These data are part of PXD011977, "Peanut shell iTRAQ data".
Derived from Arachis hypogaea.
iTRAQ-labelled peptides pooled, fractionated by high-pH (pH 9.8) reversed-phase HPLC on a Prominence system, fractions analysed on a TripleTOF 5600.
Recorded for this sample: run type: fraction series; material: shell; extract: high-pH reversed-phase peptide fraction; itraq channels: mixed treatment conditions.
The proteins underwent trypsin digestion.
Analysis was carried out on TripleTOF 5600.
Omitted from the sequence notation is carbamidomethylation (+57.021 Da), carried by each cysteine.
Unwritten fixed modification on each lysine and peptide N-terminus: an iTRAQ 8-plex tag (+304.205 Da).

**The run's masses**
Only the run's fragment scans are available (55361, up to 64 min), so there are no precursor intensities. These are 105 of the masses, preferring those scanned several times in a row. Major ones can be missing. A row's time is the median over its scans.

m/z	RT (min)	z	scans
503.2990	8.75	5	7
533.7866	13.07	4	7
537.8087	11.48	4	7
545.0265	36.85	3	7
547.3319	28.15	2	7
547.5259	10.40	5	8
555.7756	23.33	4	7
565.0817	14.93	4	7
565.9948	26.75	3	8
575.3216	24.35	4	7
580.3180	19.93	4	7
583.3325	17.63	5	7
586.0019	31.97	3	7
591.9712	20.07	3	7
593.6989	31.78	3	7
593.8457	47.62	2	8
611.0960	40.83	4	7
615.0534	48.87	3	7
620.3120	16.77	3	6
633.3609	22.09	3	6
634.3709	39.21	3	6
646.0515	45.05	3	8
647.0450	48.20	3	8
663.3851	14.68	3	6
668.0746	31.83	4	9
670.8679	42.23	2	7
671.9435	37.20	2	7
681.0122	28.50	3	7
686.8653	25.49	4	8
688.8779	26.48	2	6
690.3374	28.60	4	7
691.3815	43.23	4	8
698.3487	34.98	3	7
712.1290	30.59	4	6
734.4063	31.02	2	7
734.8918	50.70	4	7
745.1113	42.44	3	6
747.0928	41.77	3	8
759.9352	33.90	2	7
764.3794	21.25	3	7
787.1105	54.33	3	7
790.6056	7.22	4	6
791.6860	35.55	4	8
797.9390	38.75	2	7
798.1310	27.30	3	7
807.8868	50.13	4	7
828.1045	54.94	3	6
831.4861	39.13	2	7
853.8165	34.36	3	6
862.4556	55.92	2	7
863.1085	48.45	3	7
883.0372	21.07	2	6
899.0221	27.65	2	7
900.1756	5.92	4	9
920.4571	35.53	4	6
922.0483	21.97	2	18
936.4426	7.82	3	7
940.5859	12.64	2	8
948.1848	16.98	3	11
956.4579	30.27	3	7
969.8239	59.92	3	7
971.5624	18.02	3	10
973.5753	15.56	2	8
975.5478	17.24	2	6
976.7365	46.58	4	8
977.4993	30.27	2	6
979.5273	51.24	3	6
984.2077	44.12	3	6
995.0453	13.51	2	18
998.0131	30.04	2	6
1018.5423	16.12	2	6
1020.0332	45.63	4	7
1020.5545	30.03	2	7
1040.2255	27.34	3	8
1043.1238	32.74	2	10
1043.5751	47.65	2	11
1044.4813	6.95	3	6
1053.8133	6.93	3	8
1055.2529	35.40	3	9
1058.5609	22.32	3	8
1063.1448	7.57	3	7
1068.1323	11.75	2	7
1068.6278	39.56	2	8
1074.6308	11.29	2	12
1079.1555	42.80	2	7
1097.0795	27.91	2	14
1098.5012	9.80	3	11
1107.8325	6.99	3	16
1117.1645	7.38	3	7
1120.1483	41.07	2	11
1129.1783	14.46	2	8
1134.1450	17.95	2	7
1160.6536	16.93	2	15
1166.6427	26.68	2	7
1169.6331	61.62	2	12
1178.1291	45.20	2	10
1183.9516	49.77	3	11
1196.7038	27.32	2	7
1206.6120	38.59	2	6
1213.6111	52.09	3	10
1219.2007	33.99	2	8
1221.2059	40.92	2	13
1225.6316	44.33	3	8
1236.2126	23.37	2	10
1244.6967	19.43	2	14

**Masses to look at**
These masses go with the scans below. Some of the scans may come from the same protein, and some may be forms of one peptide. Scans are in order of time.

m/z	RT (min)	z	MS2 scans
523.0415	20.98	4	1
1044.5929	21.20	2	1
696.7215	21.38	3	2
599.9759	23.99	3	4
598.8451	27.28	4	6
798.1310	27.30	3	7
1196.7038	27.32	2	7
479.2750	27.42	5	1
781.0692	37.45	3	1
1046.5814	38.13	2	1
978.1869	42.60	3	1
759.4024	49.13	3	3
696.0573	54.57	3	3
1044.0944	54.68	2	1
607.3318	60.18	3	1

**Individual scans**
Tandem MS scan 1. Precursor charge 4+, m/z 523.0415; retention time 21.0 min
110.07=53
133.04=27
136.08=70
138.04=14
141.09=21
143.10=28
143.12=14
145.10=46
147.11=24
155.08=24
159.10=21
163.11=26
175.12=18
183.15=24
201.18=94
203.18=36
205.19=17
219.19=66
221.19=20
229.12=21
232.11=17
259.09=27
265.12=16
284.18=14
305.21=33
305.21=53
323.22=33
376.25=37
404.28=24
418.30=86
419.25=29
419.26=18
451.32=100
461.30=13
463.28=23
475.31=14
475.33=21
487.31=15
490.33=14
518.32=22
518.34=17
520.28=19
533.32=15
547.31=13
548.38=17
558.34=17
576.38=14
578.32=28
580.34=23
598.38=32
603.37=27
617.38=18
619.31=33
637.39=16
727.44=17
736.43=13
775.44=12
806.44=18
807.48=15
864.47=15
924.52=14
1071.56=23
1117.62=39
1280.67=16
Fragment ions:
immonium Y	136.08
tag ion	305.21
b1	376.25
y1	451.32
b2	463.28
a3	548.38
b3	576.38
y5	807.48
b6	924.52
b7	1071.56
First choice: ASIYNAM[+15.9949]PLAGVEK isolated at M+1, 0.85; ASIYN[+0.9840]AM[+15.9949]PLAGVEK, 0.05; ASIYNAMP[+15.9949]LAGVEK isolated at M+1, 0.05
Protein: Phosphoserine aminotransferase (Ahy_Scaffold1g107191, A0A444WUY4)

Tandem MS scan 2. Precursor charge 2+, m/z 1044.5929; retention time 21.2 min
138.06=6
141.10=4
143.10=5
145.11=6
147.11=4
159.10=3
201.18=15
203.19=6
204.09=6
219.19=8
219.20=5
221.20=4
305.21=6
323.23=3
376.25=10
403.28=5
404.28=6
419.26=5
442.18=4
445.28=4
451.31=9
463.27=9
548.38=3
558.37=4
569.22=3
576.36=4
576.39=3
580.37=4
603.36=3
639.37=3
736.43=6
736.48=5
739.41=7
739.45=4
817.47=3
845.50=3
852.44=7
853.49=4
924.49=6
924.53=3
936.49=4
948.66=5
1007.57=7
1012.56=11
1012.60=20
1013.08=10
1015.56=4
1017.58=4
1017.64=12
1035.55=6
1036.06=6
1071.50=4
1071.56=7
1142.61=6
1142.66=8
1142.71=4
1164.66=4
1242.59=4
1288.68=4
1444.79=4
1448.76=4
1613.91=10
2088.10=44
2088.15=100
Fragment ions:
tag ion	305.21
b1	376.25
b2-H2O	445.28
y1	451.31
b2	463.27
b3	576.36
y2	580.37
y4	736.43
b6	924.49
y7	1017.64
precursor-NH3++	1036.06
b7	1071.56
y8	1164.66
precursor	2088.15
First choice: ASIYNAM[+15.9949]PLAGVEK, 0.90
Protein: Phosphoserine aminotransferase (Ahy_Scaffold1g107191, A0A444WUY4)

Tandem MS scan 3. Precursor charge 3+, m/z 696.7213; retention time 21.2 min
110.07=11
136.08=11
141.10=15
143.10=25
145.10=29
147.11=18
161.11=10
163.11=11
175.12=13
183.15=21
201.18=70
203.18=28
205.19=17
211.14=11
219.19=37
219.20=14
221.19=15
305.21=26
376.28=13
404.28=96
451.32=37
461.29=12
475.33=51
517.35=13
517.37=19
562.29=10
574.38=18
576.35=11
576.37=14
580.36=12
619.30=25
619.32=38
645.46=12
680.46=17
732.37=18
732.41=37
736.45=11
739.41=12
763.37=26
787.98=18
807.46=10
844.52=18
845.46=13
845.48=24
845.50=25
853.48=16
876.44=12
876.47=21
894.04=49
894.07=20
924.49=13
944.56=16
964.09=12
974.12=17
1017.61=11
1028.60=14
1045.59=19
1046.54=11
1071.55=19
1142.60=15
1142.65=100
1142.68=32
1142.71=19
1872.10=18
Same neutral mass as scan 2, at another charge and at about the same time. The peaks in common include that scan's b7, y1, y2 and y4.
Fragment ions:
immonium Y	136.08
tag ion	305.21
y1	451.32
b3	576.37
y2	580.36
y4	736.45
b5	853.48
y7	1017.61
b7	1071.55
First choice: ASIYNAM[+15.9949]PLAGVEK, 0.90
Protein: Phosphoserine aminotransferase (Ahy_Scaffold1g107191, A0A444WUY4)

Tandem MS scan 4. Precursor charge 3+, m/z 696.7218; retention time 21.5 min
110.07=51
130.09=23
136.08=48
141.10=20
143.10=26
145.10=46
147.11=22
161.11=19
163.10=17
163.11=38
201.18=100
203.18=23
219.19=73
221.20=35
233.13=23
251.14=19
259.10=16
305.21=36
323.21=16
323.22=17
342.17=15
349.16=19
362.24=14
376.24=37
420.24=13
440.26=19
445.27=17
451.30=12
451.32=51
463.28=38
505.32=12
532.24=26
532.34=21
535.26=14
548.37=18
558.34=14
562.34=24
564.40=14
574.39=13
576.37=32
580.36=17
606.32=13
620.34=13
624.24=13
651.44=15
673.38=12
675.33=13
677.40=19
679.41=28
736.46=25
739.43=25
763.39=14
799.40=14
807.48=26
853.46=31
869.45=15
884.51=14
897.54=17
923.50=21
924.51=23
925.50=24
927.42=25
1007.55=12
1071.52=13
Same precursor as scan 3 and at about the same time. The peaks in common include scan 3's b3, y1, y2 and y4.
Fragment ions:
immonium Y	136.08
tag ion	305.21
b1	376.24
b2-H2O	445.27
y1	451.32
b2	463.28
a3	548.37
y2-H2O	562.34
b3	576.37
y2	580.36
y4	736.46
b4	739.43
y5	807.48
b5	853.46
b6	924.51
b7-CH4SO	1007.55
First choice: ASIYNAM[+15.9949]PLAGVEK, 0.99
Protein: Phosphoserine aminotransferase (Ahy_Scaffold1g107191, A0A444WUY4)

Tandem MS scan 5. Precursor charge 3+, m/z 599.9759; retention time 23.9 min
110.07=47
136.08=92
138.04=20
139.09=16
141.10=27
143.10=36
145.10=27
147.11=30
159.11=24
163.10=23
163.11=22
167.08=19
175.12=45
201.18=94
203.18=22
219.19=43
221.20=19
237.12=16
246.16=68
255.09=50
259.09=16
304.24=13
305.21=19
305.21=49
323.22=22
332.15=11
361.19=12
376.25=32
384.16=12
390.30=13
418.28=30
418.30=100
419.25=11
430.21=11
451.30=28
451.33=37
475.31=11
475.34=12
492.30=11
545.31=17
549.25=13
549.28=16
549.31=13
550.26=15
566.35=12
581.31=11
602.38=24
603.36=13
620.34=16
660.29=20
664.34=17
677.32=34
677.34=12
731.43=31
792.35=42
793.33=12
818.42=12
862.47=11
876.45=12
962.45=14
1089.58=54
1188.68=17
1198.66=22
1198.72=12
Fragment ions:
y1	175.12
y2	246.16
tag ion	305.21
y3	361.19
a1	390.30
b1	418.30
y5	549.25
b3	602.38
y6-NH3	660.29
y6	677.32
b4-H2O	731.43
y7	792.35
y9	962.45
First choice: IPSFSGLN[+0.9840]QSTDAR, 0.98
Protein: Phosphoserine aminotransferase (Ahy_Scaffold1g107191, A0A444WUY4)

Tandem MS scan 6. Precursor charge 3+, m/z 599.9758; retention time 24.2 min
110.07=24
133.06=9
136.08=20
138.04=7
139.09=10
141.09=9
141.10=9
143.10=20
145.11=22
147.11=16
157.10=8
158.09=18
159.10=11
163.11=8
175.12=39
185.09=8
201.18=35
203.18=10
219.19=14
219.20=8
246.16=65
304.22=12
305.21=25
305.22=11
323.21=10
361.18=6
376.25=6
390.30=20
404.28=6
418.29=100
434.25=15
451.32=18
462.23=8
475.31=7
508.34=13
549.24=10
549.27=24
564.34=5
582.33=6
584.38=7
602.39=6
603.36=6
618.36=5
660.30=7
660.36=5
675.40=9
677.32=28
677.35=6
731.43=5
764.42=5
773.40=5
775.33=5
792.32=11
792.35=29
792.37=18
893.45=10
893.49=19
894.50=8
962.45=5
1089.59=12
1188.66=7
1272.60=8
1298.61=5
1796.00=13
The same precursor as scan 5 and at about the same time. The peaks in common include scan 5's b1, b3, y1, y2, y3, y6, y7 and y9.
Fragment ions:
int. PS-CO	157.10
y1-NH3	158.09
y1	175.12
int. PS	185.09
y2	246.16
y3	361.18
a1	390.30
b1	418.29
y4	462.23
y5	549.27
b3-H2O	584.38
b3	602.39
y6-NH3	660.30
y6	677.32
b4-H2O	731.43
y7-NH3	775.33
y7	792.35
b6	893.49
y9	962.45
First choice: IPSFSGLN[+0.9840]QSTDAR, 0.98
Protein: Phosphoserine aminotransferase (Ahy_Scaffold1g107191, A0A444WUY4)

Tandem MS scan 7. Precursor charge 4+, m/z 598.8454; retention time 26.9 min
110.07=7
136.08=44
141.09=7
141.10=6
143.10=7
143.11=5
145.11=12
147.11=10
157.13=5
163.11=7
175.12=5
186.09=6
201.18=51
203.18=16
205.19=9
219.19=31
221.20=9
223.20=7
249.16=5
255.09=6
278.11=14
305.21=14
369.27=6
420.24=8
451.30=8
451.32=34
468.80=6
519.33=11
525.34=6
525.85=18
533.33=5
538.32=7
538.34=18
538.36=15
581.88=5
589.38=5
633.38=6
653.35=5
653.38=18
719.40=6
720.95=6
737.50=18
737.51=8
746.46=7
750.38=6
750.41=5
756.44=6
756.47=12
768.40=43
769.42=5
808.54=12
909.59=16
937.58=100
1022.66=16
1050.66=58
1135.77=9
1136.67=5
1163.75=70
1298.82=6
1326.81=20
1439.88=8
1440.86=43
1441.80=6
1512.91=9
Fragment ions:
immonium Y	136.08
int. NA	186.09
y1	451.32
y2	538.36
y3	653.38
y10-H2O++	719.40
b1	737.51
y4-H2O	750.38
b8++	756.47
y4	768.40
b2	808.54
a3	909.59
b3	937.58
b4	1050.66
b5	1163.75
a6	1298.82
b6	1326.81
b7	1440.86
First choice: KAEILYNAIDDSK, 0.99
Protein: Phosphoserine aminotransferase (Ahy_Scaffold1g107191, A0A444WUY4)

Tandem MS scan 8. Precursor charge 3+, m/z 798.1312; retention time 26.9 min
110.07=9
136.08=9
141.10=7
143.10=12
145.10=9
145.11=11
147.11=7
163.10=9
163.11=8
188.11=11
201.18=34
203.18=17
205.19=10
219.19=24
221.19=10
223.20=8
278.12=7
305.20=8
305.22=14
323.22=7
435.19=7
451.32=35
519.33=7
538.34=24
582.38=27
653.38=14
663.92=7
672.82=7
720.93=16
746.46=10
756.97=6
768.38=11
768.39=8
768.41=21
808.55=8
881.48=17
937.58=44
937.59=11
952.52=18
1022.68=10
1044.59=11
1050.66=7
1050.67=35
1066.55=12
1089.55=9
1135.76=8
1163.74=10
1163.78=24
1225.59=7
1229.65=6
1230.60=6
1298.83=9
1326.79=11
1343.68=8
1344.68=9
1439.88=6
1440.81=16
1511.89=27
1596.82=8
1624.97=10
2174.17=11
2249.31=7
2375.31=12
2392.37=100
Same neutral mass as scan 7, at another charge and at about the same time. Recurring here: that scan's b2, b3, b4, y1, y3 and y4.
Fragment ions:
immonium Y	136.08
y1	451.32
y2	538.34
b5++	582.38
y3	653.38
b6++	663.92
b7++	720.93
y4	768.41
b2	808.55
y5	881.48
b3	937.59
y6	952.52
a4	1022.68
b4	1050.67
y7	1066.55
a5	1135.76
b5	1163.78
y8	1229.65
b8	1511.89
b9	1624.97
precursor	2392.37
First choice: KAEILYNAIDDSK, 0.99
Protein: Phosphoserine aminotransferase (Ahy_Scaffold1g107191, A0A444WUY4)

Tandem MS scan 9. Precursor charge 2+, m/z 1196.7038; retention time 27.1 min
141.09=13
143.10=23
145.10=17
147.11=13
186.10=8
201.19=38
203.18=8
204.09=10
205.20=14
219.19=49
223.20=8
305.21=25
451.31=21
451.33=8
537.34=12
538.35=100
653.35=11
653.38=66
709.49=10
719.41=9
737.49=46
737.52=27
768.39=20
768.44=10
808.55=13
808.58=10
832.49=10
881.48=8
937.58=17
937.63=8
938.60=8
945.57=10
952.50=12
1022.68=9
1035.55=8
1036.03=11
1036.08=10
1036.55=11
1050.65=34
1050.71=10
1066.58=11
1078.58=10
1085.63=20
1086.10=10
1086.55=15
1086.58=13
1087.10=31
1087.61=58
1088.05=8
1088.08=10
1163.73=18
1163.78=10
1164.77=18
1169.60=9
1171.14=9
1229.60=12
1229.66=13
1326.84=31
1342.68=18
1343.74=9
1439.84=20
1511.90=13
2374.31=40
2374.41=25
Same neutral mass as scan 8, at another charge and at about the same time. Recurring here: scan 8's b3, b5, b8, y1, y2, y3, y4 and y5.
Fragment ions:
tag ion	305.21
y1	451.31
y2	538.35
y3	653.38
y10-H2O++	719.41
b1	737.52
y4	768.39
b2	808.55
y5	881.48
b3	937.58
y7	1066.58
b5	1163.78
b6	1326.84
b8	1511.90
First choice: KAEILYNAIDDSK, 0.99
Protein: Phosphoserine aminotransferase (Ahy_Scaffold1g107191, A0A444WUY4)

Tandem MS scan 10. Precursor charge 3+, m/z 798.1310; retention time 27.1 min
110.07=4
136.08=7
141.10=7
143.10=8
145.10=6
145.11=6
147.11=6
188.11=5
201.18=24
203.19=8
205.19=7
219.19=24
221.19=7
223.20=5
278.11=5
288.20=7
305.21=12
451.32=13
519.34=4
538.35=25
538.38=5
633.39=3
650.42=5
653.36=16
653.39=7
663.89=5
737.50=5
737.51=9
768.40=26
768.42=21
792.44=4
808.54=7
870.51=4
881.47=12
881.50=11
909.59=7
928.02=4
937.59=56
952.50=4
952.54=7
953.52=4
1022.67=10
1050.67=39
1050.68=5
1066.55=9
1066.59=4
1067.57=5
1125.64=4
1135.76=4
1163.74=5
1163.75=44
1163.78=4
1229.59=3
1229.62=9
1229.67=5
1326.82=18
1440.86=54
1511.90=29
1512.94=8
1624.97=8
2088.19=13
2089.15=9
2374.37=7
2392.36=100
Same precursor as scan 8 and at about the same time. The peaks in common include that scan's b9, y1, y2, y3, y4, y5, y6 and y7.
Fragment ions:
immonium Y	136.08
int. YN	278.11
tag ion	305.21
y1	451.32
y2	538.35
y3	653.39
b1	737.51
y4	768.40
precursor-NH3+++	792.44
b2	808.54
b10++	870.51
y5	881.50
a3	909.59
b11++	928.02
b3	937.59
y6	952.54
a4	1022.67
b4	1050.68
y7	1066.55
a5	1135.76
b5	1163.75
y8	1229.62
b6	1326.82
b7	1440.86
b8	1511.90
b9	1624.97
precursor	2392.36
First choice: KAEILYNAIDDSK, 0.99
Protein: Phosphoserine aminotransferase (Ahy_Scaffold1g107191, A0A444WUY4)

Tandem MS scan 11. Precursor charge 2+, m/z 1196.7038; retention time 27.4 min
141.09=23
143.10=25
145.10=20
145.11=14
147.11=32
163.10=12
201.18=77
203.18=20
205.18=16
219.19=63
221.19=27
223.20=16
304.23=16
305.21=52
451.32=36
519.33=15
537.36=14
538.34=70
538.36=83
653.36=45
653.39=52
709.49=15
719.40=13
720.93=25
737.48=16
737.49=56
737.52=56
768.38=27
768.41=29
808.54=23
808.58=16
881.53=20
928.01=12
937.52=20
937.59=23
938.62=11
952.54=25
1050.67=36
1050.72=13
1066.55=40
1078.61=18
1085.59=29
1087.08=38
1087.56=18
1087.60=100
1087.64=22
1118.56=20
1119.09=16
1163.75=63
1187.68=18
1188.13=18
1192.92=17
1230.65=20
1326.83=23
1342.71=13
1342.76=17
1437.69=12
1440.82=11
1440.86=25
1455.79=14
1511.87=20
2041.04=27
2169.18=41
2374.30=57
Same precursor as scan 9 and at about the same time. Recurring here: that scan's b1, b2, b3, b6, y1, y2, y3 and y4.
Fragment ions:
tag ion	305.21
y1	451.32
y2	538.36
y3	653.39
y10-H2O++	719.40
b7++	720.93
b1	737.52
y4	768.41
b2	808.54
b11++	928.01
b3	937.59
y6	952.54
b4	1050.67
y7	1066.55
b5	1163.75
precursor-H2O++	1187.68
b6	1326.83
y9	1342.71
b7	1440.86
y10	1455.79
First choice: KAEILYNAIDDSK, 0.99
Protein: Phosphoserine aminotransferase (Ahy_Scaffold1g107191, A0A444WUY4)

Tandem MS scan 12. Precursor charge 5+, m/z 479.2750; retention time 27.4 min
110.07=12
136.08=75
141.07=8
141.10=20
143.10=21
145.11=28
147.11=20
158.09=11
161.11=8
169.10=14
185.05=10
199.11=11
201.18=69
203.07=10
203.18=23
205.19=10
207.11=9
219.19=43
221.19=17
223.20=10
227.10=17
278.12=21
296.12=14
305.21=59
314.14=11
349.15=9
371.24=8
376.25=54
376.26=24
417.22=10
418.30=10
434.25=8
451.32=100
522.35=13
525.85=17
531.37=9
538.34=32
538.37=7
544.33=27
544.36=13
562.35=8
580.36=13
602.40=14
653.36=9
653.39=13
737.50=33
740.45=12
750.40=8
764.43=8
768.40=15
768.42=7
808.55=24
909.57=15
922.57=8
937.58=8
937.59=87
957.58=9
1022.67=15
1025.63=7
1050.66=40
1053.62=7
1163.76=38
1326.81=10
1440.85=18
The same neutral mass as scan 7, at another charge. The peaks in common include scan 7's b2, b3, b4, b5, b6, b7, y1 and y4.
Fragment ions:
immonium Y	136.08
tag ion	305.21
int. YNA	349.15
y1	451.32
b4++	525.85
y2	538.34
y3	653.36
b1	737.50
y4-H2O	750.40
y4	768.40
b2	808.55
a3	909.57
b3	937.59
a4	1022.67
b4	1050.66
b5	1163.76
b6	1326.81
b7	1440.85
First choice: KAEILYNAIDDSK, 0.99
Protein: Phosphoserine aminotransferase (Ahy_Scaffold1g107191, A0A444WUY4)

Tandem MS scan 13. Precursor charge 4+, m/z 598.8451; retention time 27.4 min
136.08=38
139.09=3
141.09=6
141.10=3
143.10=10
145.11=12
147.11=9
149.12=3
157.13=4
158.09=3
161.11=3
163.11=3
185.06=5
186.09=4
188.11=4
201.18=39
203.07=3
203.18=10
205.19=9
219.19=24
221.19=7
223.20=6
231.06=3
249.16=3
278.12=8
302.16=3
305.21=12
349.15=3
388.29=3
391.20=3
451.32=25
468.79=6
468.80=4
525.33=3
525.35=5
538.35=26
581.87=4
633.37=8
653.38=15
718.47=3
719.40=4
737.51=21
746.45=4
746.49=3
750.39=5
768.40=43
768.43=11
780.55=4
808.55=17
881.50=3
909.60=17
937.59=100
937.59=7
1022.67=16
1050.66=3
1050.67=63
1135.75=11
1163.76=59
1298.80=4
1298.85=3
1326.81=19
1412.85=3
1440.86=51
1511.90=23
Same precursor as scan 7. Shared peaks include that scan's b4, b5, b6, b7, y1, y2, y3 and y4.
Fragment ions:
immonium Y	136.08
int. DS	203.07
int. DD	231.06
tag ion	305.21
int. YNA	349.15
int. LYN	391.20
y1	451.32
y2	538.35
y3	653.38
y10-H2O++	719.40
b1	737.51
y4-H2O	750.39
y4	768.40
a2	780.55
b2	808.55
a3	909.60
b3	937.59
a4	1022.67
b4	1050.67
b5	1163.76
b6	1326.81
b7	1440.86
b8	1511.90
First choice: KAEILYNAIDDSK, 0.99
Protein: Phosphoserine aminotransferase (Ahy_Scaffold1g107191, A0A444WUY4)

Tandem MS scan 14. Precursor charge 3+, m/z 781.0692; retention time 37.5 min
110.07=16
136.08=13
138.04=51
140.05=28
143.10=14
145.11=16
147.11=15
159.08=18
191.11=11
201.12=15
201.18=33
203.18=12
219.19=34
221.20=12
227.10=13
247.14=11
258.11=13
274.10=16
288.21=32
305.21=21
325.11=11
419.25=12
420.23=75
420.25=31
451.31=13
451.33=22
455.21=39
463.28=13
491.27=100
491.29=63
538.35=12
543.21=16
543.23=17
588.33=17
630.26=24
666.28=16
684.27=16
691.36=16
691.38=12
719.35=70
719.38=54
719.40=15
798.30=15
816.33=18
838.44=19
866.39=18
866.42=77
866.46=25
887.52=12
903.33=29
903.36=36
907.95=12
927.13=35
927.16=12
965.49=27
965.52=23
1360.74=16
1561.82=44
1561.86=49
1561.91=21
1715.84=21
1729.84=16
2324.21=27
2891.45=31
Fragment ions: none made
First choice: no confident match

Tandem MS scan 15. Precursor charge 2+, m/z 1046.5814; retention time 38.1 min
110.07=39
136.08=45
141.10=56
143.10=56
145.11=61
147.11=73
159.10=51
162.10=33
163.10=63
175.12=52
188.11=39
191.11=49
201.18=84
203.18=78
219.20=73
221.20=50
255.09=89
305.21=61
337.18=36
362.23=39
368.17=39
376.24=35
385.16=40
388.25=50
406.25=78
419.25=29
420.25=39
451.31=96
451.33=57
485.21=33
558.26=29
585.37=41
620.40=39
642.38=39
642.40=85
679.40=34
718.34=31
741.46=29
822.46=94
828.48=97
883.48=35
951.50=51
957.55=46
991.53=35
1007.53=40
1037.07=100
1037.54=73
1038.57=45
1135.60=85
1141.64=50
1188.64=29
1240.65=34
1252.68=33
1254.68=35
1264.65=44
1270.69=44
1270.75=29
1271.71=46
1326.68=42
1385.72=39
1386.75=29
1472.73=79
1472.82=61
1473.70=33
Fragment ions:
y1	175.12
tag ion	305.21
b1	406.25
y5	585.37
b3	620.40
y6	642.40
y7	741.46
b5	822.46
y8	828.48
b6	951.50
y9	957.55
b8	1135.60
y11	1141.64
y12-H2O	1252.68
b9	1264.65
y12	1270.69
y13	1385.72
First choice: TTLSDEALESVGPSLIR, 0.99
Protein: Thioredoxin domain-containing protein (Ahy_B06g080930, A0A444YJP9)

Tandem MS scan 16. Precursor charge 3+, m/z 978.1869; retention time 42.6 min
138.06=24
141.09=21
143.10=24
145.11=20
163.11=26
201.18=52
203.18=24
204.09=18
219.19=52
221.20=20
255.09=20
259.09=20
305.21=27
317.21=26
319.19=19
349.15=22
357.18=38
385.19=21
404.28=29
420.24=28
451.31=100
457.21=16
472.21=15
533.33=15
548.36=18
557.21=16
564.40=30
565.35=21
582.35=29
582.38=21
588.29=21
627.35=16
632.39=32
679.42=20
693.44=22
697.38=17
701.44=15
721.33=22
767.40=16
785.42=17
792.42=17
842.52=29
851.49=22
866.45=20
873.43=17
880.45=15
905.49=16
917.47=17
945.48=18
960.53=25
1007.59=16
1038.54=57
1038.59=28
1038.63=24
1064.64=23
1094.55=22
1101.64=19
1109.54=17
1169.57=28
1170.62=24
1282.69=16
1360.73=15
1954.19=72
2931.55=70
Fragment ions:
tag ion	305.21
b1	404.28
y1	451.31
y2	564.40
b3	632.39
y3	693.44
b5	842.52
y6	1007.59
b8-H2O	1170.62
First choice: VVEPIMQSYTEATDGSNIEIK, 0.90
Protein: alpha,alpha-trehalose-phosphate synthase (UDP-forming) (Ahy_A05g025334, A0A445D852)

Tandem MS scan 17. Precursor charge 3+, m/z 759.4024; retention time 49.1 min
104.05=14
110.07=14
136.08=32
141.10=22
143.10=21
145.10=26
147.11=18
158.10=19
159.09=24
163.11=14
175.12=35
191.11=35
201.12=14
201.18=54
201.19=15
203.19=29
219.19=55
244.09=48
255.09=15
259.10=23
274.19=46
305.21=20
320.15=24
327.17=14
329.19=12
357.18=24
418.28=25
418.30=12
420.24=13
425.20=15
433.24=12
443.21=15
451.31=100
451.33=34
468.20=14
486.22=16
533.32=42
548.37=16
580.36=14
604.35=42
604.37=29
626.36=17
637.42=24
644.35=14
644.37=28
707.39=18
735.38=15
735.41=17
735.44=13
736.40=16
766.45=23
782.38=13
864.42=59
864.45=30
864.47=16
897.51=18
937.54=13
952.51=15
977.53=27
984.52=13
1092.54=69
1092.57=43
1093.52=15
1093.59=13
Fragment ions:
immonium M	104.05
b1	418.30
y1	451.31
b2	533.32
b3	604.35
y3	637.42
b4	735.41
y4	766.45
b5	864.45
y5	897.51
b6	977.53
y6	984.52
b7	1092.54
First choice: LDAMELDLSSMESVK, 0.99
Protein: Short-chain dehydrogenase TIC 32 (Ahy_B09g100257, A0A444XXC6)

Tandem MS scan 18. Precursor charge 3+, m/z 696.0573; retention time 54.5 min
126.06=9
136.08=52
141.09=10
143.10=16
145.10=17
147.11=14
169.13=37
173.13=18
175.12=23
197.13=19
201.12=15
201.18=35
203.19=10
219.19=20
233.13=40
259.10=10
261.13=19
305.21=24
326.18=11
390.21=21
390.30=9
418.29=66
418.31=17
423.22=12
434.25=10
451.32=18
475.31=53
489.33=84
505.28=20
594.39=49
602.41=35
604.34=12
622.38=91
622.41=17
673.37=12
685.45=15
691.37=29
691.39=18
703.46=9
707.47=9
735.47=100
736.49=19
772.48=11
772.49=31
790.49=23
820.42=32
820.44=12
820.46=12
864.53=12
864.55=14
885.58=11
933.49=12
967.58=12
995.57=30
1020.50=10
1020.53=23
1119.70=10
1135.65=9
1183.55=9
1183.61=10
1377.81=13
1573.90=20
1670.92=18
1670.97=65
Fragment ions:
immonium Y	136.08
y1	175.12
tag ion	305.21
y3	390.21
a1	390.30
b1	418.29
b2	489.33
b3	602.41
y5	604.34
y6-H2O	673.37
b4-H2O	685.45
y6	691.37
b4	703.46
b5-H2O	772.49
b5	790.49
y7	820.42
y8	933.49
y9	1020.53
b8-H2O	1135.65
b10-H2O	1377.81
First choice: LALTSLYSLESTISQR, 0.99
Protein: Phosphoribosyl-AMP cyclohydrolase domain-containing protein (Ahy_B06g084447, A0A444YRX3)
Apparently also in the isolation window: LGFLPYLPPVEEAAISGLKR (4+, m/z 695.41): b2 475.31, b3 622.38, b4 735.47, y5 864.55, b6 995.57, y8 1119.70, y13 1670.97

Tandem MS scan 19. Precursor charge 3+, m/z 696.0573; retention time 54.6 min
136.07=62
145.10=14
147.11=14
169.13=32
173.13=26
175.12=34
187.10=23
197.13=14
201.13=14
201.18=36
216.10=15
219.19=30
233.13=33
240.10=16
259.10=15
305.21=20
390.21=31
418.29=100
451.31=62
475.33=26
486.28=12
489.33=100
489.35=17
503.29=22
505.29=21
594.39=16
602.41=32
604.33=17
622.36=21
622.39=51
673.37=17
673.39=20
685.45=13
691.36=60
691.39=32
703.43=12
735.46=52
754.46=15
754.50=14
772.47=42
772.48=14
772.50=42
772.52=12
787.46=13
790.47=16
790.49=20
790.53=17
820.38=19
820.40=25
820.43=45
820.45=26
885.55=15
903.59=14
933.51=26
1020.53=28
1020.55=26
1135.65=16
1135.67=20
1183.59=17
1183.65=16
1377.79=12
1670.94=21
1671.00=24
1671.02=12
Same precursor as scan 18 and at about the same time. The peaks in common include that scan's b5, y1, y3, y5, y6, y7, y8 and y9.
Fragment ions:
immonium Y	136.07
y1	175.12
y3-NH3++	187.10
tag ion	305.21
y3	390.21
b1	418.29
b2	489.33
y4	503.29
b3	602.41
y5	604.33
y6-H2O	673.37
b4-H2O	685.45
y6	691.36
b5-H2O	772.48
b5	790.49
y7	820.43
b6-H2O	885.55
b6	903.59
y8	933.51
y9	1020.53
b8-H2O	1135.67
y10	1183.59
b10-H2O	1377.79
First choice: LALTSLYSLESTISQR, 0.99
Protein: Phosphoribosyl-AMP cyclohydrolase domain-containing protein (Ahy_B06g084447, A0A444YRX3)

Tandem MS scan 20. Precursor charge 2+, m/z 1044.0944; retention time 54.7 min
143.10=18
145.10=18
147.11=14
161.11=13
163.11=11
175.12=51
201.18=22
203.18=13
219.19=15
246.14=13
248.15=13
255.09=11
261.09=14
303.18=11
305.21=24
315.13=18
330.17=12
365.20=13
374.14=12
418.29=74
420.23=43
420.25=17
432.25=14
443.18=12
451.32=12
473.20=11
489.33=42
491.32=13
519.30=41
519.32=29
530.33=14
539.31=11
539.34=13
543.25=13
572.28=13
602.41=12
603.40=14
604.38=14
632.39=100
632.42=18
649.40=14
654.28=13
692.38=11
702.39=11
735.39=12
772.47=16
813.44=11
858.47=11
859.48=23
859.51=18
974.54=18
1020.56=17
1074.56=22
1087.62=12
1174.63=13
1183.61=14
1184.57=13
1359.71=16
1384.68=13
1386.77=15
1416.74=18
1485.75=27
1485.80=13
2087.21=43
Fragment ions:
y1	175.12
y2	303.18
b1	418.29
b2	489.33
b3	602.41
y10	1183.61
First choice: LALTSLYSLESTISQR isolated at M+1, 0.40; LALTSLYSLESTISQ[+0.9840]R, 0.20
Protein: Phosphoribosyl-AMP cyclohydrolase domain-containing protein (Ahy_B06g084447, A0A444YRX3), if the peptide is right

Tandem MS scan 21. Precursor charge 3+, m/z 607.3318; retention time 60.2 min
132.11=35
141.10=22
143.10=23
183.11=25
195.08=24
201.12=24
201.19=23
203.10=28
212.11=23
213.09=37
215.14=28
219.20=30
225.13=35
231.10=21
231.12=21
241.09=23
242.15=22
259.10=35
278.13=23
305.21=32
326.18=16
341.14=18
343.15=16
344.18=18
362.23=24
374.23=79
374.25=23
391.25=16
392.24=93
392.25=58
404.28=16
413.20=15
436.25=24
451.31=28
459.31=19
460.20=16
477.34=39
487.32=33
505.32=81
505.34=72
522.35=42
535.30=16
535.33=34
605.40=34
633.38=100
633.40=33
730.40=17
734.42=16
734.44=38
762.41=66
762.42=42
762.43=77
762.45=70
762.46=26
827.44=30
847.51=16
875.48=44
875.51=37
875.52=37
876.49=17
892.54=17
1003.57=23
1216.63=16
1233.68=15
Fragment ions:
int. TEL	344.18
b1	392.24
a2	477.34
b2-H2O	487.32
b2	505.32
a3	605.40
b3	633.38
b4	762.43
a5	847.51
b5	875.51
b6	1003.57
b8-NH3	1216.63
b8	1233.68
First choice: SIQELQTELDNLL, 0.85
Protein: Conserved oligomeric Golgi complex subunit 3 (Ahy_A01g001763, A0A445EPF7)

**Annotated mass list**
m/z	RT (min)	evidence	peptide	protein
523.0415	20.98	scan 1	ASIYNAM[+15.9949]PLAGVEK isolated at M+1 (modification uncertain)	Phosphoserine aminotransferase (A0A444WUY4)
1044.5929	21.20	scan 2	ASIYNAM[+15.9949]PLAGVEK	Phosphoserine aminotransferase (A0A444WUY4)
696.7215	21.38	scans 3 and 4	ASIYNAM[+15.9949]PLAGVEK	Phosphoserine aminotransferase (A0A444WUY4)
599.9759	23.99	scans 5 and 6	IPSFSGLN[+0.9840]QSTDAR	Phosphoserine aminotransferase (A0A444WUY4)
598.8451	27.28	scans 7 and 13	KAEILYNAIDDSK	Phosphoserine aminotransferase (A0A444WUY4)
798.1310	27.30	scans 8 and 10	KAEILYNAIDDSK	Phosphoserine aminotransferase (A0A444WUY4)
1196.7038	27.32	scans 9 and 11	KAEILYNAIDDSK	Phosphoserine aminotransferase (A0A444WUY4)
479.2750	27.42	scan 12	KAEILYNAIDDSK	Phosphoserine aminotransferase (A0A444WUY4)
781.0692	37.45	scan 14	unassigned	-
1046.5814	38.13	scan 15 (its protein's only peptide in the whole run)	TTLSDEALESVGPSLIR	Thioredoxin domain-containing protein (A0A444YJP9) (rests on one peptide)
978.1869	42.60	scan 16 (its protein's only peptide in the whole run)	VVEPIMQSYTEATDGSNIEIK	alpha,alpha-trehalose-phosphate synthase (UDP-forming) (A0A445D852) (rests on one peptide)
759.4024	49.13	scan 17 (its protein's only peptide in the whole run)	LDAMELDLSSMESVK	Short-chain dehydrogenase TIC 32 (A0A444XXC6) (rests on one peptide)
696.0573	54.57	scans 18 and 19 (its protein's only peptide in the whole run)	LALTSLYSLESTISQR	Phosphoribosyl-AMP cyclohydrolase domain-containing protein (A0A444YRX3) (rests on one peptide)
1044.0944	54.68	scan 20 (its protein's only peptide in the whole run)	LALTSLYSLESTISQR isolated at M+1 (only a guess)	Phosphoribosyl-AMP cyclohydrolase domain-containing protein (A0A444YRX3), if the peptide is right (rests on one peptide)
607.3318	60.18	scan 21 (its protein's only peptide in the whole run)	SIQELQTELDNLL	Conserved oligomeric Golgi complex subunit 3 (A0A445EPF7) (rests on one peptide)

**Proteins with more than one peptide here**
- Scans 1, 2, 3, 4, 5, 6, 7, 8, 9, 10, 11, 12 and 13: 3 peptides of Phosphoserine aminotransferase (Ahy_Scaffold1g107191, A0A444WUY4). These scans cover residues 192-205, 332-344 and 397-410 of its 423 residues.